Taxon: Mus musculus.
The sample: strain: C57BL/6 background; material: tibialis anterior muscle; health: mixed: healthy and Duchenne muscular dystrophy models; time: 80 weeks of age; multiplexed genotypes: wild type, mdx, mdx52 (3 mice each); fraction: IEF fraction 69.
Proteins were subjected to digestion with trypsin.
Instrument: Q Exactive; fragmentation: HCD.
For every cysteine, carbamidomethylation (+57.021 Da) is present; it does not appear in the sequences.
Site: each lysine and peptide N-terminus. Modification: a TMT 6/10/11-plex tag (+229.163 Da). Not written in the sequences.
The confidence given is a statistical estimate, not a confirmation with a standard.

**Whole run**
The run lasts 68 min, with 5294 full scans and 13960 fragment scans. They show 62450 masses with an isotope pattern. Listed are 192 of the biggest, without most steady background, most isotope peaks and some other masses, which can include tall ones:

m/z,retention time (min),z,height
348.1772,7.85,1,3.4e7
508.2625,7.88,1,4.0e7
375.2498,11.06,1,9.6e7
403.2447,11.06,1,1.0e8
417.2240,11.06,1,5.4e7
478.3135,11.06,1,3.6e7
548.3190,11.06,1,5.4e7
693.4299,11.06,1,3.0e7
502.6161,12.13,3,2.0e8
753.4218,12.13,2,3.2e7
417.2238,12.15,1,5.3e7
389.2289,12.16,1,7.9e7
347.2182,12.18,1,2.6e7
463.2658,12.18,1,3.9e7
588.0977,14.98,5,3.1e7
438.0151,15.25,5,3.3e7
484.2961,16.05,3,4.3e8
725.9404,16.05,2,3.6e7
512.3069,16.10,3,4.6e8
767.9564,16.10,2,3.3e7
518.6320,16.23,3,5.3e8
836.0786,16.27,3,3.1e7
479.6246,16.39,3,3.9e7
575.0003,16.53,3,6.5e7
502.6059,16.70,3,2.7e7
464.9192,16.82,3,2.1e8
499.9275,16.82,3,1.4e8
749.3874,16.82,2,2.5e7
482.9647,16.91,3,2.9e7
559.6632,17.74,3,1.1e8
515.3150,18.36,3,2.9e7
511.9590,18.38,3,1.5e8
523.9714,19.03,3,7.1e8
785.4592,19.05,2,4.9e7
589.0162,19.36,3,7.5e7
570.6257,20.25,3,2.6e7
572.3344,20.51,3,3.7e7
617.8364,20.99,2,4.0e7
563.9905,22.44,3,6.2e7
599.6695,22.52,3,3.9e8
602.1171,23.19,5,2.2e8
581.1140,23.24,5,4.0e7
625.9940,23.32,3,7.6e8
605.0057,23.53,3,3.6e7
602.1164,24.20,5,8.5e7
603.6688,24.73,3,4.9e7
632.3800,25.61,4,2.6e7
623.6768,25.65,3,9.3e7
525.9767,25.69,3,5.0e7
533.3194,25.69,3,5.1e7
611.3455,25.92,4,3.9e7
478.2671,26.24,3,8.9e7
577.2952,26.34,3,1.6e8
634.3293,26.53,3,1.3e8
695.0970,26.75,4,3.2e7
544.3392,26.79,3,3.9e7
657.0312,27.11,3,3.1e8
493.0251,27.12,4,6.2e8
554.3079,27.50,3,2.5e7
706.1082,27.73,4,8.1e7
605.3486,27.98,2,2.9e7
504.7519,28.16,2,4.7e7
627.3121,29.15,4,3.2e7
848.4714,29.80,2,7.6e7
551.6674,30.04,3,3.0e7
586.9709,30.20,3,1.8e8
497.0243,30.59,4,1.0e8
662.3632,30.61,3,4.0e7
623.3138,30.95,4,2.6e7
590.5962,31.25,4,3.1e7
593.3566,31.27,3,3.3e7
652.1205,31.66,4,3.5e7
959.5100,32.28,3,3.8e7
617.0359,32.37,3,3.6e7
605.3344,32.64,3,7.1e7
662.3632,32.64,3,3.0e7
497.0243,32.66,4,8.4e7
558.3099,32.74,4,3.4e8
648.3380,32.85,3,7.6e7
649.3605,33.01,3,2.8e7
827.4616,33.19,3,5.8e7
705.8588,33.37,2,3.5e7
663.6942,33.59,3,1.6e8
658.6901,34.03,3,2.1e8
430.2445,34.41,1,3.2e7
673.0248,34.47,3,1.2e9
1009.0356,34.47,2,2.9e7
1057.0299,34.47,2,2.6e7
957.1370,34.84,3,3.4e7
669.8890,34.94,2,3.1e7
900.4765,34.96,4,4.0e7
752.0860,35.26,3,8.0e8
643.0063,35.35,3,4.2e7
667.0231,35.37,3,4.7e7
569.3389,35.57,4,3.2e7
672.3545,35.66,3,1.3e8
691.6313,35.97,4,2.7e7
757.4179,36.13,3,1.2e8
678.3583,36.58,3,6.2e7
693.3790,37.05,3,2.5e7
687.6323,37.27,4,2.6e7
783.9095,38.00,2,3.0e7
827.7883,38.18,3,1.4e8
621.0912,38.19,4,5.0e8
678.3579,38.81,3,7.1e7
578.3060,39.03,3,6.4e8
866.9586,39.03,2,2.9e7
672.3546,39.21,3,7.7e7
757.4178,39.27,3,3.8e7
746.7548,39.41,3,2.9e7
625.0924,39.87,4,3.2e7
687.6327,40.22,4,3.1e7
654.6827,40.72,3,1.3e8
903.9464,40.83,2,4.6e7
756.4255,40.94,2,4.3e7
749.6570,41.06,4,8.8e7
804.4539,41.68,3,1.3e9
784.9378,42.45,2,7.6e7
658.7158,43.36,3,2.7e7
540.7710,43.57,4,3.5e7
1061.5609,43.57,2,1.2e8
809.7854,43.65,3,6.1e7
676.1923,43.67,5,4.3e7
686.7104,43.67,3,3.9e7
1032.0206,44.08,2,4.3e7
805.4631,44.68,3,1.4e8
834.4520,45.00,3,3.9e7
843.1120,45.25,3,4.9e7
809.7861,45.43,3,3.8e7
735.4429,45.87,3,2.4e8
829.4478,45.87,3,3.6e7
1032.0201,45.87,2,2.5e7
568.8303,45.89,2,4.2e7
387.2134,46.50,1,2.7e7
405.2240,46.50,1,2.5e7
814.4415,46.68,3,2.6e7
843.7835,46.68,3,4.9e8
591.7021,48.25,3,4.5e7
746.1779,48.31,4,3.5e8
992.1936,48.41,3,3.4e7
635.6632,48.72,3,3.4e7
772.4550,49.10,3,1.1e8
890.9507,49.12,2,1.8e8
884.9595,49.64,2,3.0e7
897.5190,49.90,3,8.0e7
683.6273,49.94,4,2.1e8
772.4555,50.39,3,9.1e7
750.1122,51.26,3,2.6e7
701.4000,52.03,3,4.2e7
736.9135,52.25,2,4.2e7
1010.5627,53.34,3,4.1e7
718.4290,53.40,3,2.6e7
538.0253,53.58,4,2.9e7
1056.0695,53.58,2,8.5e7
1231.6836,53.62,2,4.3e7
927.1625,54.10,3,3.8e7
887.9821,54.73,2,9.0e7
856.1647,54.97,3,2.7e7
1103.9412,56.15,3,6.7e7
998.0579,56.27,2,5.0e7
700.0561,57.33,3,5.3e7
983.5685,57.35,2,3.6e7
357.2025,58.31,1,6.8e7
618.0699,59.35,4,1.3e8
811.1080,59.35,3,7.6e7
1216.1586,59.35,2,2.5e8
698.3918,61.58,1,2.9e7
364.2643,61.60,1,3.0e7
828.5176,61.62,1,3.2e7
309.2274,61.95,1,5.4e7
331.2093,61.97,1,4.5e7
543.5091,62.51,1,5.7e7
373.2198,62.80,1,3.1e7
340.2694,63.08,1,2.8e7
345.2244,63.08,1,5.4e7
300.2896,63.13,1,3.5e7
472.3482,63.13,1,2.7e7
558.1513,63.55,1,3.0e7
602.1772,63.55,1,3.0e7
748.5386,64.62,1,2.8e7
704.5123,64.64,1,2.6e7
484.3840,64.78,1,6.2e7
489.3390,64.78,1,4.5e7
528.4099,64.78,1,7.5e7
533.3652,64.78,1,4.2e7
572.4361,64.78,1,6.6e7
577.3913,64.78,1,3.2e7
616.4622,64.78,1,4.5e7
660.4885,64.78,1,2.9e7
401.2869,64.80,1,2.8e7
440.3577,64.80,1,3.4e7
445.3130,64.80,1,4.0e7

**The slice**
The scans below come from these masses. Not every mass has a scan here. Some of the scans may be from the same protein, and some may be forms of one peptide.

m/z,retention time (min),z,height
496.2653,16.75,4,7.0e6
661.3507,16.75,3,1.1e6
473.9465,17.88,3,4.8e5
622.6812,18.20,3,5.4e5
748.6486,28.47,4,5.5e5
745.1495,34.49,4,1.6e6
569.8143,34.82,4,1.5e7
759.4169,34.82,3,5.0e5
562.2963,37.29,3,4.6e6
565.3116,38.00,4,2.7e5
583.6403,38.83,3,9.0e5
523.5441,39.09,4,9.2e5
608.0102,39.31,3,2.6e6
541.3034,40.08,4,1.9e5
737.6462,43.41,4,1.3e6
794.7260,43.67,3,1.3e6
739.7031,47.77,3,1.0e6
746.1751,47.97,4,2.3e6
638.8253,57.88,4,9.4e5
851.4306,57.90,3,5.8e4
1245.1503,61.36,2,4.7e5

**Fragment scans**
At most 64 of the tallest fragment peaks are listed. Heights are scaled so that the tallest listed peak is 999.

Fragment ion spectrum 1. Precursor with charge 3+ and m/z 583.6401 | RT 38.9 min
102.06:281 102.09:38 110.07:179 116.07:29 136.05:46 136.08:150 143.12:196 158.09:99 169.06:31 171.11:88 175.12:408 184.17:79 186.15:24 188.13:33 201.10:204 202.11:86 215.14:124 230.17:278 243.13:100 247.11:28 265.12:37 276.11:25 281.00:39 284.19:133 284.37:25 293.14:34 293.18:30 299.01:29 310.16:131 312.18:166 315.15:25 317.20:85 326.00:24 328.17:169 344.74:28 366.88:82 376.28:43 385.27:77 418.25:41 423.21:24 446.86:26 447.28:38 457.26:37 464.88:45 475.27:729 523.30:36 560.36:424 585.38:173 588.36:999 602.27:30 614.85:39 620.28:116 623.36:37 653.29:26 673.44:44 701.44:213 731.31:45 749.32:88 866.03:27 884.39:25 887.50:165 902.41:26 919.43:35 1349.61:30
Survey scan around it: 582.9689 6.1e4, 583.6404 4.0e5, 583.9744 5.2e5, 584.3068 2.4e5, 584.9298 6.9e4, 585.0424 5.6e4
Peptide: STGLIEGLEYEH[Oxidation]R
Estimated confidence: moderate, 65%
Alternatives: something unlisted [very weak, 35%]
Fragment matches: {"102.06": "immonium E", "110.07": "immonium H", "136.08": "immonium Y", "143.12": "int GL-CO", "158.09": "y1-NH3+", "171.11": "int GL", "175.12": "y1+", "215.14": "int IE-CO", "230.17": "cleaved tag", "243.13": "int IE", "310.16": "y2-H2O+", "317.20": "b1+", "328.17": "y2+", "418.25": "b2+", "447.28": "a3+", "457.26": "b3-H2O+", "475.27": "b3+", "560.36": "a4+", "588.36": "b4+", "602.27": "y4-H2O+", "620.28": "y4+", "673.44": "a5+", "701.44": "b5+", "731.31": "y5-H2O+", "749.32": "y5+", "887.50": "b7+", "919.43": "y7+"}

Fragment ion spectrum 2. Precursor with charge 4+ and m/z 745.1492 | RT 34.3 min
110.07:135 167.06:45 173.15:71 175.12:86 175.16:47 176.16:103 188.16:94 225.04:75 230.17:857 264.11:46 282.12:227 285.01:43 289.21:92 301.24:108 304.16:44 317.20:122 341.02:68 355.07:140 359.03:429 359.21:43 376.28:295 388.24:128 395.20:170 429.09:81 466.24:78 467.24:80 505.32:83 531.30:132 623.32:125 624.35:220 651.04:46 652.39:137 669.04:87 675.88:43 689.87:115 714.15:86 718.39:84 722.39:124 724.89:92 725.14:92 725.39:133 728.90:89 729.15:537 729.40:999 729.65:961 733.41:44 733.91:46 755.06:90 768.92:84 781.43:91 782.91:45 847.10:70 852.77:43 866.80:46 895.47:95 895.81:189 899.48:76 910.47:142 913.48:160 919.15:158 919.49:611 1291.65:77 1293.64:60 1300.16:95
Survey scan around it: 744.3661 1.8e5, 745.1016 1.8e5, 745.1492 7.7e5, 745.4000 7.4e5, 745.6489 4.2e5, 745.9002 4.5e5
Peptide: SAE[Methyl]TEKEMANM[Oxidation]KEEFEK
Estimated confidence: strong, 85%
Alternatives: something unlisted [very weak, 15%]
Fragment matches: {"230.17": "cleaved tag", "289.21": "a1+", "317.20": "b1+", "376.28": "y1+", "388.24": "b2+", "505.32": "y2+", "531.30": "b3+", "624.35": "b7++", "652.39": "y3+", "689.87": "b8++", "725.39": "b9++", "729.15": "prec-CH4SO++++", "729.40": "prec-CH4SO++++ 13C", "729.65": "prec-CH4SO++++ 13C2", "781.43": "y4+", "910.47": "y5+"}

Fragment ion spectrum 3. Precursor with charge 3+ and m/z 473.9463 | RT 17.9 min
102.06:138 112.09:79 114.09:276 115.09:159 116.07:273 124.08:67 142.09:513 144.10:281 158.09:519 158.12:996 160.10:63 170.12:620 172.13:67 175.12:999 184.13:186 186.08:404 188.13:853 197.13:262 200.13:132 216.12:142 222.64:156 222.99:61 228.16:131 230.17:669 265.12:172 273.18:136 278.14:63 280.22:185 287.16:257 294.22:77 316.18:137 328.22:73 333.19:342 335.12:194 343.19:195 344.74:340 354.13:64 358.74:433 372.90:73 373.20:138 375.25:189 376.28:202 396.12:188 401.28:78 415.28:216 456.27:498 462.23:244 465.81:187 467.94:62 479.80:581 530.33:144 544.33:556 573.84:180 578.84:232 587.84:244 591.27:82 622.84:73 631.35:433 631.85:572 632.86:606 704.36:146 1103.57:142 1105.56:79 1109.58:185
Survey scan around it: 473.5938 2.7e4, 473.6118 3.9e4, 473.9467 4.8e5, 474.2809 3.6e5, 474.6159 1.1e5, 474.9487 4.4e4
Peptide: KEIEESAR
Estimated confidence: very strong, 99%
Fragment matches: {"102.06": "immonium E", "112.09": "immonium R-NH3", "158.09": "y1-NH3+", "175.12": "y1+", "230.17": "cleaved tag", "294.22": "b1++", "333.19": "y3+", "358.74": "b2++", "415.28": "b3++", "462.23": "y4+", "467.94": "prec-H2O+++", "479.80": "b4++", "544.33": "b5++", "578.84": "b6-H2O++", "587.84": "b6++", "591.27": "y5+", "704.36": "y6+"}

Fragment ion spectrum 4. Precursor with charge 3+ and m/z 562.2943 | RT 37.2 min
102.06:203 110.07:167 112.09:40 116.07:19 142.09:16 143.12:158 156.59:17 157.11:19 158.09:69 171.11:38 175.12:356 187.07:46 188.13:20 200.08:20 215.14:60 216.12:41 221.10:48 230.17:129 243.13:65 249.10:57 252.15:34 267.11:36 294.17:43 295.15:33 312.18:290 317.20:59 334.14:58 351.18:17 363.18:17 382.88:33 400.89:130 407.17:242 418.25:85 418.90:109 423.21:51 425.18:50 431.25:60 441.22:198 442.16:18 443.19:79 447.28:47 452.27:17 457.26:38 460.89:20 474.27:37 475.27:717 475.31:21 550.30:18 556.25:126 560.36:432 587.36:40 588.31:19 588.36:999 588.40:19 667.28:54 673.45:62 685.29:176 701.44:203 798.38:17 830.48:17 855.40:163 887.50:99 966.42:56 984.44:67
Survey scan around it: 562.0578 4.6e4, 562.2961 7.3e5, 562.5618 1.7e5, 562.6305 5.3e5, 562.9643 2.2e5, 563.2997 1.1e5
Peptide: STGLIEGLEDEHR
Estimated confidence: moderate, 75%
Alternatives: something unlisted [very weak, 25%]
Fragment matches: {"102.06": "immonium E", "110.07": "immonium H", "112.09": "immonium R-NH3", "143.12": "int GL-CO", "156.59": "y2++", "157.11": "y1-H2O+", "158.09": "y1-NH3+", "171.11": "int GL", "175.12": "y1+", "187.07": "int EG", "215.14": "int IE-CO", "230.17": "cleaved tag", "243.13": "int IE", "249.10": "int EH-H2O", "267.11": "int EH", "294.17": "y2-H2O+", "295.15": "y2-NH3+", "312.18": "y2+", "317.20": "b1+", "334.14": "y5-H2O++", "418.25": "b2+", "423.21": "y3-H2O+", "441.22": "y3+", "447.28": "a3+", "457.26": "b3-H2O+", "475.27": "b3+", "556.25": "y4+", "560.36": "a4+", "588.36": "b4+", "667.28": "y5-H2O+", "673.45": "a5+", "685.29": "y5+", "701.44": "b5+", "798.38": "y6+", "830.48": "b6+", "855.40": "y7+", "887.50": "b7+", "966.42": "y8-H2O+", "984.44": "y8+"}

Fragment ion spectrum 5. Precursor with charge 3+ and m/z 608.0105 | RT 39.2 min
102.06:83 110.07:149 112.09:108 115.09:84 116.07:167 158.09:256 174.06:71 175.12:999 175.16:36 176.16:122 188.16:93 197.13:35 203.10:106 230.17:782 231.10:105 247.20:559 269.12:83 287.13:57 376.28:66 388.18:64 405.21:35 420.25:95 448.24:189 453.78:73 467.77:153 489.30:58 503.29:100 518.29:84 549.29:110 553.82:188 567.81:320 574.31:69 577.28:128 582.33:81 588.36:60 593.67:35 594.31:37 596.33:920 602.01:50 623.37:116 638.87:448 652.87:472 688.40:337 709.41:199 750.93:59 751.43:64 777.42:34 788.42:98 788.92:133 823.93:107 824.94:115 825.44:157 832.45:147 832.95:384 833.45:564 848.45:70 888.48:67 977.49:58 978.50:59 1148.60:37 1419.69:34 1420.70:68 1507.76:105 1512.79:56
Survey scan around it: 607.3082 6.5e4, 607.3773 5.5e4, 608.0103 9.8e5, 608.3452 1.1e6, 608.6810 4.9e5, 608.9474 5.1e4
Peptide: W[Dioxidation]EKAEGILTER
Estimated confidence: strong, 90%
Fragment matches: {"102.06": "immonium E", "112.09": "immonium R-NH3", "158.09": "y1-NH3+", "175.12": "y1+", "203.10": "int TE-CO", "230.17": "cleaved tag", "231.10": "int TE", "287.13": "y2-NH3+", "388.18": "y3-NH3+", "405.21": "y3+", "420.25": "a1+", "448.24": "b1+", "467.77": "b3++", "503.29": "b4++", "518.29": "y4+", "549.29": "a2+", "567.81": "b5++", "577.28": "b2+", "596.33": "b6++", "602.01": "prec-H2O+++", "623.37": "y9++", "652.87": "b7++", "688.40": "y6+", "709.41": "b8++", "750.93": "b9-H2O++", "751.43": "b9-H2O++ 13C", "888.48": "y8+"}

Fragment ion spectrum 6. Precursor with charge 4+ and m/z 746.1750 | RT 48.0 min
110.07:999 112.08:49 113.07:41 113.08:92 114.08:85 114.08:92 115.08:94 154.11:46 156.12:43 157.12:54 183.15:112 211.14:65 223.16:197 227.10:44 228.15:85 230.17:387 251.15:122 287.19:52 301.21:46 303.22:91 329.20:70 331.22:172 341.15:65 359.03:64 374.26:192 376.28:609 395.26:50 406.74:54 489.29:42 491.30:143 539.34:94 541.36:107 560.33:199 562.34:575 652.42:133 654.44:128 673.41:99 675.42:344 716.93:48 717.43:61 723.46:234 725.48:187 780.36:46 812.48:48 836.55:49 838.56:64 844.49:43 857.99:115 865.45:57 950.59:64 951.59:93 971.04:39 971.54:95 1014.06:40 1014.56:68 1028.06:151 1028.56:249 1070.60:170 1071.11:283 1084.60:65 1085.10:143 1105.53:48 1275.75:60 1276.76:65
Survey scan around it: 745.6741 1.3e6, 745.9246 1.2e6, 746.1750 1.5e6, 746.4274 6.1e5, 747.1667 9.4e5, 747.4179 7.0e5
Peptide: TPILAINPIDRPGEPENLHIADK
Estimated confidence: very strong, 99%
Fragment matches: {"110.07": "immonium H", "183.15": "int PI-CO", "211.14": "int PI", "223.16": "int LH-CO", "227.10": "int EP", "230.17": "cleaved tag", "251.15": "int LH", "303.22": "a1+", "331.22": "b1+", "341.15": "int PEN", "376.28": "y1+", "395.26": "int PILA", "406.74": "y5++", "491.30": "y2+", "541.36": "b3+", "562.34": "y3+", "654.44": "b4+", "675.42": "y4+", "717.43": "b11++", "725.48": "b5+", "812.48": "y5+", "838.56": "b6+"}

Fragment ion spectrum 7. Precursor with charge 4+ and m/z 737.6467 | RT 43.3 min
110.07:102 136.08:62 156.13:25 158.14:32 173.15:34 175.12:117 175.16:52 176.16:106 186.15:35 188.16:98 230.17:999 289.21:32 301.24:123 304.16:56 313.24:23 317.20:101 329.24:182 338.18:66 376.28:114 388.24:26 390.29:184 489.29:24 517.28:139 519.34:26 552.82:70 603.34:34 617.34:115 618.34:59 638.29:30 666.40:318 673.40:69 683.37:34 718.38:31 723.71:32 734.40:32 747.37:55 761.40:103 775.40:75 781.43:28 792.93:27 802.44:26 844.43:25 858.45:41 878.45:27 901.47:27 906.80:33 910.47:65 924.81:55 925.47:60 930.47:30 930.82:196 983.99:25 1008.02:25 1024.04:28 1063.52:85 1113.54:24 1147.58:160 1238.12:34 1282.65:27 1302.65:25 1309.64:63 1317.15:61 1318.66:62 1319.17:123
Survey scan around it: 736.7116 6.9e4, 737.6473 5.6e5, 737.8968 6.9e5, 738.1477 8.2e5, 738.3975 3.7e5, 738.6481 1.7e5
Against scan 2, the neutral mass is about 30.01 Da lighter. Recurring here: that scan's b1+, b2+, y1+, y4+ and y5+.
Peptide: SAETEKEMANMKEEFEK
Estimated confidence: very strong, 99%
Fragment matches: {"230.17": "cleaved tag", "289.21": "a1+", "317.20": "b1+", "376.28": "y1+", "388.24": "b2+", "489.29": "a3+", "517.28": "b3+", "552.82": "b6++", "617.34": "b7++", "618.34": "b4+", "718.38": "b9++", "734.40": "y12+++", "747.37": "b5+", "775.40": "b10++", "781.43": "y4+", "910.47": "y5+"}

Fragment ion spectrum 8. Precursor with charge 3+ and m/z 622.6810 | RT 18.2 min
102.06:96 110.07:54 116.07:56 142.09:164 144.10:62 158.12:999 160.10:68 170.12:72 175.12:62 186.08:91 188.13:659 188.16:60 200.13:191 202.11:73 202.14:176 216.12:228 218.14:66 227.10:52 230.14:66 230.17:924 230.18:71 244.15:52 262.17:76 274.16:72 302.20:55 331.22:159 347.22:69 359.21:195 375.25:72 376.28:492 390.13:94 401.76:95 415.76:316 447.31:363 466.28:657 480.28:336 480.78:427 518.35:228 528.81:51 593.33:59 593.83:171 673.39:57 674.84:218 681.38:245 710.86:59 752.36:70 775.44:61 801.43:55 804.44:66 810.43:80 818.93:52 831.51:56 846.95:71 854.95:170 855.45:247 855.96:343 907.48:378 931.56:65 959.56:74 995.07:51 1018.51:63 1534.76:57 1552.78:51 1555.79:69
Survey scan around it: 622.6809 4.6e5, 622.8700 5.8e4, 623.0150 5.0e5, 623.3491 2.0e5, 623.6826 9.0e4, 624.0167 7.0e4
Peptide: EKNEPEM[Dioxidation]AAK
Estimated confidence: strong, 90%
Fragment matches: {"102.06": "immonium E", "230.17": "cleaved tag", "331.22": "a1+", "359.21": "b1+", "376.28": "y1+", "390.13": "int PEM[Dioxidation]", "415.76": "b3++", "447.31": "y2+", "480.28": "b4++", "518.35": "y3+", "528.81": "b5++", "593.33": "b6++", "674.84": "b7++", "681.38": "y4+", "810.43": "y5+", "907.48": "y6+", "931.56": "a4+", "959.56": "b4+", "1018.51": "y7-H2O+"}

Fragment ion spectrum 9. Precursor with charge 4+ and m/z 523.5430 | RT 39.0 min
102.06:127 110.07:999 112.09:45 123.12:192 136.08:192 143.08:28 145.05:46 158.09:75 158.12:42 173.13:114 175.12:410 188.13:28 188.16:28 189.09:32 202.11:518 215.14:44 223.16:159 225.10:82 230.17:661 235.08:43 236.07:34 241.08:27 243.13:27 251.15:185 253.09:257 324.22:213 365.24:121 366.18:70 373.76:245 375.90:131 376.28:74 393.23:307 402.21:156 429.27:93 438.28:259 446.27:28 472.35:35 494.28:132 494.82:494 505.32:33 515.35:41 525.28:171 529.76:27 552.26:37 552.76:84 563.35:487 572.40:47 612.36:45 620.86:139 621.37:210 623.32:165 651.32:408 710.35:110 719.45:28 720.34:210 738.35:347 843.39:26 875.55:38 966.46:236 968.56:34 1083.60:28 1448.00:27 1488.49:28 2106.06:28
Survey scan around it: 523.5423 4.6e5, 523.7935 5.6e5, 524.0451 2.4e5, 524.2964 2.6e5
Peptide: YEESLDHLETLKR
Estimated confidence: very strong, 99%
Fragment matches: {"102.06": "immonium E", "110.07": "immonium H", "112.09": "immonium R-NH3", "136.08": "immonium Y", "158.09": "y1-NH3+", "175.12": "y1+", "215.14": "int TL", "223.16": "int HL-CO", "225.10": "int DH-CO", "230.17": "cleaved tag", "243.13": "int LE", "251.15": "int HL", "253.09": "int DH", "365.24": "a1+", "366.18": "int LDH", "373.76": "y4++", "375.90": "y7+++", "393.23": "b1+", "429.27": "y5-H2O++", "438.28": "y5++", "494.28": "a2+", "494.82": "y6++", "515.35": "y2-NH3+", "552.26": "b7++", "563.35": "y7++", "572.40": "int TLK", "620.86": "y8++", "621.37": "y8++ 13C", "623.32": "a3+", "651.32": "b3+", "710.35": "a4+", "720.34": "b4-H2O+", "738.35": "b4+", "875.55": "y5+", "966.46": "b6+"}

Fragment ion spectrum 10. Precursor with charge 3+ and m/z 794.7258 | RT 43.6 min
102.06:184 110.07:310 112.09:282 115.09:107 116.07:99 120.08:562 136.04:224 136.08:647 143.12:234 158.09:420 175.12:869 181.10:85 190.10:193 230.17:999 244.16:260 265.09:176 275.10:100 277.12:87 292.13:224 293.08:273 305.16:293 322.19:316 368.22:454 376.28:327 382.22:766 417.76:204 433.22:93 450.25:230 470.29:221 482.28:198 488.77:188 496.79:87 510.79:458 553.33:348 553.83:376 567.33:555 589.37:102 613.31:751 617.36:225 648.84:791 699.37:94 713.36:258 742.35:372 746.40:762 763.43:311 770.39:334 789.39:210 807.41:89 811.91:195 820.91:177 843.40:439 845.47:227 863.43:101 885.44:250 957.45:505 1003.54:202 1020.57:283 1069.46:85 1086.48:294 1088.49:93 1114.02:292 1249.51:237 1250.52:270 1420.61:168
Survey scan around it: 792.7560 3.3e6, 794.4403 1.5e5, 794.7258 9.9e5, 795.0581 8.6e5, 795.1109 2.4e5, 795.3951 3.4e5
Peptide: TRFEVTGLM[Dioxidation]ENTEYQFR
Estimated confidence: strong, 90%
Fragment matches: {"102.06": "immonium E", "112.09": "immonium R-NH3", "120.08": "immonium F", "136.08": "immonium Y", "158.09": "y1-NH3+", "175.12": "y1+", "230.17": "cleaved tag", "244.16": "b2++", "265.09": "int M[Dioxidation]E-CO", "277.12": "int LM[Dioxidation]", "292.13": "int YQ", "293.08": "int M[Dioxidation]E", "305.16": "y2-NH3+", "322.19": "y2+", "382.22": "b4++", "433.22": "y3-NH3+", "450.25": "y3+", "470.29": "b2-NH3+", "482.28": "b6++", "510.79": "b7++", "567.33": "b8++", "613.31": "y4+", "617.36": "b3-NH3+", "648.84": "b9++", "713.36": "b10++", "742.35": "y5+", "746.40": "b4-NH3+", "763.43": "b4+", "770.39": "b11++", "811.91": "b12-H2O++", "820.91": "b12++", "843.40": "y6+", "845.47": "b5-NH3+", "885.44": "b13++", "957.45": "y7+", "1003.54": "b7-NH3+", "1020.57": "b7+", "1069.46": "y8-NH3+", "1086.48": "y8+", "1249.51": "y9+", "1250.52": "y9+ 13C"}

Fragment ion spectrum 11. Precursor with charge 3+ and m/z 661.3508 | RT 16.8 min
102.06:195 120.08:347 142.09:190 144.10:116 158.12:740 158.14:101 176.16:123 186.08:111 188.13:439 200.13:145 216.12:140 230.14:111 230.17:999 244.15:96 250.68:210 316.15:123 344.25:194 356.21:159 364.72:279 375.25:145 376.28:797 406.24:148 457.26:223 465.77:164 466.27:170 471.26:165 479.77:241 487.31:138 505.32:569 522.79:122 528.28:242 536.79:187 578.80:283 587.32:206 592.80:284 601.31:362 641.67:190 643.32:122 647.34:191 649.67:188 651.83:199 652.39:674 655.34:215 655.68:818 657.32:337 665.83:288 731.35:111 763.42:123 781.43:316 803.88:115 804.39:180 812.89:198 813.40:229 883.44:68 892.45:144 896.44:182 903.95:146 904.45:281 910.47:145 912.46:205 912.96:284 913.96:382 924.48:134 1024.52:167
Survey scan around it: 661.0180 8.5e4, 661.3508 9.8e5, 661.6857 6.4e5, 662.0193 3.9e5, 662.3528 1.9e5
Peptide: RRGETENEEFEK
Estimated confidence: very strong, 99%
Fragment matches: {"102.06": "immonium E", "120.08": "immonium F", "230.17": "cleaved tag", "356.21": "b4-NH3++", "364.72": "b4++", "376.28": "y1+", "406.24": "b5-H2O++", "471.26": "b6-NH3++", "479.77": "b6++", "487.31": "y2-H2O+", "505.32": "y2+", "528.28": "b7-NH3++", "536.79": "b7++", "592.80": "b8-NH3++", "601.31": "b8++", "652.39": "y3+", "655.34": "prec-H2O+++", "655.68": "prec-NH3+++", "657.32": "b9-NH3++", "665.83": "b9++", "763.42": "y4-H2O+", "781.43": "y4+", "803.88": "b11++", "804.39": "b11++ 13C", "910.47": "y5+", "1024.52": "y6+"}

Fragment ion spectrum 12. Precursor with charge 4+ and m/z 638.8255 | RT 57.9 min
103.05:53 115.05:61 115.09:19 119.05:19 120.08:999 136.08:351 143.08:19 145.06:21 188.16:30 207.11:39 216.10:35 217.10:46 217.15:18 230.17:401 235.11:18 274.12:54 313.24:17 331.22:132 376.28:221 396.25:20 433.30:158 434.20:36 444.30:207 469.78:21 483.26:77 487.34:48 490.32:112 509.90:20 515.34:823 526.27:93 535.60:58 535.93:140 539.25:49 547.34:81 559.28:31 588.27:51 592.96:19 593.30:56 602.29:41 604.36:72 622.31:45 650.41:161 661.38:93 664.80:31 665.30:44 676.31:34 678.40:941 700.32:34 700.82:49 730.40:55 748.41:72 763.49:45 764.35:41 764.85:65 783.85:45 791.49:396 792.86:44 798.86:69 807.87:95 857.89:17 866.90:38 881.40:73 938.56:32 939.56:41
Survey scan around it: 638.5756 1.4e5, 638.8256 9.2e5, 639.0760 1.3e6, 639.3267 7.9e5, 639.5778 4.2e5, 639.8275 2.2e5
Peptide: TLAYLFSGAAAAAEAESGGGGGK with a calcium ion in place of two protons (+37.947 Da); the site is not settled
Estimated confidence: strong, 90%
Fragment matches: {"115.05": "int GG", "115.09": "int AA-CO", "120.08": "immonium F", "136.08": "immonium Y", "143.08": "int AA", "145.06": "int SG", "207.11": "int AY-CO", "216.10": "int SGA", "217.15": "y2++", "230.17": "cleaved tag", "235.11": "int AY", "331.22": "b1+", "376.28": "y1+", "433.30": "y2+", "444.30": "b2+", "487.34": "a3+", "490.32": "y3+", "515.34": "b3+", "547.34": "y4+", "604.36": "y5+", "650.41": "a4+", "661.38": "y6+", "664.80": "y13++", "665.30": "y13++ 13C", "678.40": "b4+", "700.32": "y14++", "700.82": "y14++ 13C", "730.40": "y7-H2O+", "748.41": "y7+", "763.49": "a5+", "764.35": "y16++", "764.85": "y16++ 13C", "791.49": "b5+", "798.86": "y17-H2O++", "807.87": "y17++", "881.40": "y18++", "938.56": "b6+"}

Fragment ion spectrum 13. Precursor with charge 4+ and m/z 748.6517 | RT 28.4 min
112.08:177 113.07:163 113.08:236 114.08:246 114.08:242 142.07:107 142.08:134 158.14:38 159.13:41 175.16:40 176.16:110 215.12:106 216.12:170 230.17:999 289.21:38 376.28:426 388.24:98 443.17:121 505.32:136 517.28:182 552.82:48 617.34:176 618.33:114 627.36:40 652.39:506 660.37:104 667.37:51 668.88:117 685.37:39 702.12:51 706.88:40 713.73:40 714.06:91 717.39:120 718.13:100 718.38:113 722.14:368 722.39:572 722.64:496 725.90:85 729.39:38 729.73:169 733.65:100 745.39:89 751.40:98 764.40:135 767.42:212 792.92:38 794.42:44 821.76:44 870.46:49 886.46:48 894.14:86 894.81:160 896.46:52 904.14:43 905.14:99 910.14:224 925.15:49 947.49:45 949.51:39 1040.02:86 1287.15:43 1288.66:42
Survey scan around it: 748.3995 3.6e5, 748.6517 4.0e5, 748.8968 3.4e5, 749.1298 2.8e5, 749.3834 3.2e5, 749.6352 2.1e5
Against scan 2, the neutral mass is about 14.01 Da heavier. Shared peaks include that scan's b2+, y1+, y2+ and y3+.
Peptide: SAETEKEMANM[Oxidation]KE[Methyl]E[Methyl]FEK
Estimated confidence: moderate, 80%
Alternatives: SAETEKEM[Oxidation]ANMKE[Methyl]E[Methyl]FEK [very weak, 5%]; something unlisted [very weak, 15%]
Fragment matches, assuming the first: {"230.17": "cleaved tag", "289.21": "a1+", "376.28": "y1+", "388.24": "b2+", "505.32": "y2+", "517.28": "b3+", "552.82": "b6++", "617.34": "b7++", "618.33": "b4+", "652.39": "y3+", "685.37": "b12+++", "718.38": "b9++"}

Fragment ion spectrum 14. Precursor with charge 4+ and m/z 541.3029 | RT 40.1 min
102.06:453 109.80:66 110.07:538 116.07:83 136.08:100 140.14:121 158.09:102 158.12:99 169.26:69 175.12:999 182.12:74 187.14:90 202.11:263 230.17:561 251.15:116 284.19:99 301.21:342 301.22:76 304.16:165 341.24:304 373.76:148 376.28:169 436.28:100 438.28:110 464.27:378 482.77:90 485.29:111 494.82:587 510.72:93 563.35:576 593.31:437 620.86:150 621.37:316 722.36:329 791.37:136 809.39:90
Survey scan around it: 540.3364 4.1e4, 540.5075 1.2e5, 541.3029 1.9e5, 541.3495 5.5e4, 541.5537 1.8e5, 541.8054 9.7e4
Compared with scan 9, this peptide measures about 71.04 Da heavier. Recurring here: that scan's y1+, y4++, y5++, y6++, y7++ and y8++. Moved by the same mass: scan 9's b1+ to 464.27 (b2+ here), b3+ to 722.36 (b4+ here), b4+ to 809.39 (b5+ here).
Peptide: AYEESLDHLETLKR
Estimated confidence: very strong, 99%
Fragment matches: {"102.06": "immonium E", "110.07": "immonium H", "136.08": "immonium Y", "158.09": "y1-NH3+", "175.12": "y1+", "230.17": "cleaved tag", "251.15": "int HL", "301.21": "b1+", "373.76": "y4++", "436.28": "a2+", "438.28": "y5++", "464.27": "b2+", "494.82": "y6++", "563.35": "y7++", "593.31": "b3+", "620.86": "y8++", "722.36": "b4+", "791.37": "b5-H2O+", "809.39": "b5+"}

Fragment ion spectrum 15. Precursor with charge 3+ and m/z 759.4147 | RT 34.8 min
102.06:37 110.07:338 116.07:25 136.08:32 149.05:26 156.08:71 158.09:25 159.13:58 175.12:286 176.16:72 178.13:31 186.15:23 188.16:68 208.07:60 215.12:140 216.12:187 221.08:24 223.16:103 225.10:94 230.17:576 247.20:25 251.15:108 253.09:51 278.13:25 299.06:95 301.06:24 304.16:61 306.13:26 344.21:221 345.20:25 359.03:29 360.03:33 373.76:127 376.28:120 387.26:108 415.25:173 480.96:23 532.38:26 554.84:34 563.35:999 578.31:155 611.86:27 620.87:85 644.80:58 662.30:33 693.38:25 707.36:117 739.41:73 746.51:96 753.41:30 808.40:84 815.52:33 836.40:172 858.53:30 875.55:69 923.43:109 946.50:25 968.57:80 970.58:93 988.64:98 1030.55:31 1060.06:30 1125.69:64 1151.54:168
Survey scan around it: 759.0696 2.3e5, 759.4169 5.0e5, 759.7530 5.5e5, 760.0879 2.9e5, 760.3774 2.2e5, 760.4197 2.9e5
Relative to scan 14, this peptide measures about 114.04 Da heavier. Shared peaks include scan 14's y1+, y4++, y7++ and y8++. Shifted by that mass: that scan's b1+ to 415.25 (b2+ here), b2+ to 578.31 (b3+ here), b3+ to 707.36 (b4+ here), b4+ to 836.40 (b5+ here), b5+ to 923.43 (b6+ here).
Peptide: NAYEESLDHLETLKR
Estimated confidence: very strong, 99%
Fragment matches: {"102.06": "immonium E", "110.07": "immonium H", "136.08": "immonium Y", "158.09": "y1-NH3+", "175.12": "y1+", "223.16": "int HL-CO", "225.10": "int DH-CO", "230.17": "cleaved tag", "251.15": "int HL", "253.09": "int DH", "344.21": "b1+", "373.76": "y4++", "387.26": "a2+", "415.25": "b2+", "532.38": "y2+", "554.84": "y7-NH3++", "563.35": "y7++", "578.31": "b3+", "611.86": "y8-H2O++", "620.87": "y8++", "644.80": "b9++", "707.36": "b4+", "746.51": "y4+", "753.41": "prec-H2O+++", "808.40": "a5+", "836.40": "b5+", "858.53": "y5-NH3+", "875.55": "y5+", "923.43": "b6+", "988.64": "y6+", "1125.69": "y7+", "1151.54": "b8+"}

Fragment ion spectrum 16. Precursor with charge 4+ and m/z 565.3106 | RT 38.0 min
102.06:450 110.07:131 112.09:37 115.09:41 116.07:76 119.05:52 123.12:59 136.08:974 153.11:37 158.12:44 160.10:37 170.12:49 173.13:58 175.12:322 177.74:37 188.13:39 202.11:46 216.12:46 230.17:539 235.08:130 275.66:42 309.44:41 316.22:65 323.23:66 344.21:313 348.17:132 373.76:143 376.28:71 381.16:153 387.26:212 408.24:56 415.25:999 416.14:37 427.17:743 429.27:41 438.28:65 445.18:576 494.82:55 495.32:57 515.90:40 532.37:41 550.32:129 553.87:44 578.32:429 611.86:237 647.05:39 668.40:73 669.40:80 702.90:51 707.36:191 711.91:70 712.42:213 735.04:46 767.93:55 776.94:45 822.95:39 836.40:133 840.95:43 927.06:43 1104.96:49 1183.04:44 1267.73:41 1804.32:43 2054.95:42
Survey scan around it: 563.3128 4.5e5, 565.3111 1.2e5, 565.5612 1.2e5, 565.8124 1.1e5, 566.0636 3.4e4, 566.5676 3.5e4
Relative to scan 15, this peptide measures about 18.01 Da lighter. The peaks in common include scan 15's b1+, b2+, b3+, b4+, b5+, y1+, y2+ and y4++. Shifted by that mass, divided by the ion's charge: scan 15's y8++ to 611.86.
Peptide: NAYEESLD[Dehydrated]HLETLKR
Estimated confidence: strong, 85%
Alternatives: something unlisted [very weak, 15%]
Fragment matches: {"102.06": "immonium E", "110.07": "immonium H", "112.09": "immonium R-NH3", "136.08": "immonium Y", "175.12": "y1+", "230.17": "cleaved tag", "235.08": "int D[Dehydrated]H", "316.22": "a1+", "323.23": "y3++", "344.21": "b1+", "348.17": "int LD[Dehydrated]H", "373.76": "y4++", "387.26": "a2+", "408.24": "y8+++", "415.25": "b2+", "429.27": "y5-H2O++", "438.28": "y5++", "494.82": "y6++", "495.32": "y6++ 13C", "532.37": "y2+", "550.32": "a3+", "578.32": "b3+", "611.86": "y8++", "668.40": "y9++", "707.36": "b4+", "711.91": "y10++", "767.93": "y11-NH3++", "836.40": "b5+", "840.95": "y12++"}

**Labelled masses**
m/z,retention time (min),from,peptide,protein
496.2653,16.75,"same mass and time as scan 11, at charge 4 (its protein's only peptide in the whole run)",RRGETENEEFEK,Cald1 (rests on one peptide)
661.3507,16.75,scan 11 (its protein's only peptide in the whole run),RRGETENEEFEK,Cald1 (rests on one peptide)
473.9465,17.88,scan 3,KEIEESAR,Ttn
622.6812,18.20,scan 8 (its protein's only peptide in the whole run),EKNEPEM[Dioxidation]AAK,Lrpap1 (rests on one peptide)
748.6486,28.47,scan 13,SAETEKEMANM[Oxidation]KE[Methyl]E[Methyl]FEK (site uncertain),Myh1
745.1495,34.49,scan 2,SAE[Methyl]TEKEMANM[Oxidation]KEEFEK,Myh1
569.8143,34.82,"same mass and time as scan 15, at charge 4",NAYEESLDHLETLKR,Myh1
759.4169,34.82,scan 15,NAYEESLDHLETLKR,Myh1
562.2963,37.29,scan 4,STGLIEGLEDEHR (uncertain),-
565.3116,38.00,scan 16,NAYEESLD[Dehydrated]HLETLKR,Myh1
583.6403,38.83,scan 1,STGLIEGLEYEH[Oxidation]R (uncertain),"Ttn, if the peptide is right"
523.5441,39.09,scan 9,YEESLDHLETLKR,Myh1
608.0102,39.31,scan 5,W[Dioxidation]EKAEGILTER,Ttn
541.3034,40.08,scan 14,AYEESLDHLETLKR,Myh1
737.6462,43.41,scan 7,SAETEKEMANMKEEFEK,Myh1
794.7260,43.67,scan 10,TRFEVTGLM[Dioxidation]ENTEYQFR,Ttn
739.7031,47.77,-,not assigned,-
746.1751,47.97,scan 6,TPILAINPIDRPGEPENLHIADK,Ttn
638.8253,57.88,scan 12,"TLAYLFSGAAAAAEAESGGGGGK and a calcium ion in place of two protons (+37.947 Da), position not fixed by the fragments",Myh1
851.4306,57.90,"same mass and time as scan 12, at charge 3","TLAYLFSGAAAAAEAESGGGGGK, carrying a calcium ion in place of two protons (+37.947 Da) at an undetermined site",Myh1
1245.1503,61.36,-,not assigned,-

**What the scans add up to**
- Scans 2, 7, 9, 12, 13, 14, 15 and 16: 5 peptides of Myosin-1 (Myh1, Q5SX40). These scans cover residues 619-641, 849-865 and 1493-1507 of its 1942 residues.
- Scans 3, 5, 6 and 10: 4 peptides of Titin (Ttn, A2ASS6). These scans cover residues 19879-19901, 21436-21452, 25453-25460 and 26930-26940 of its 35213 residues. Scan 1 may belong here too.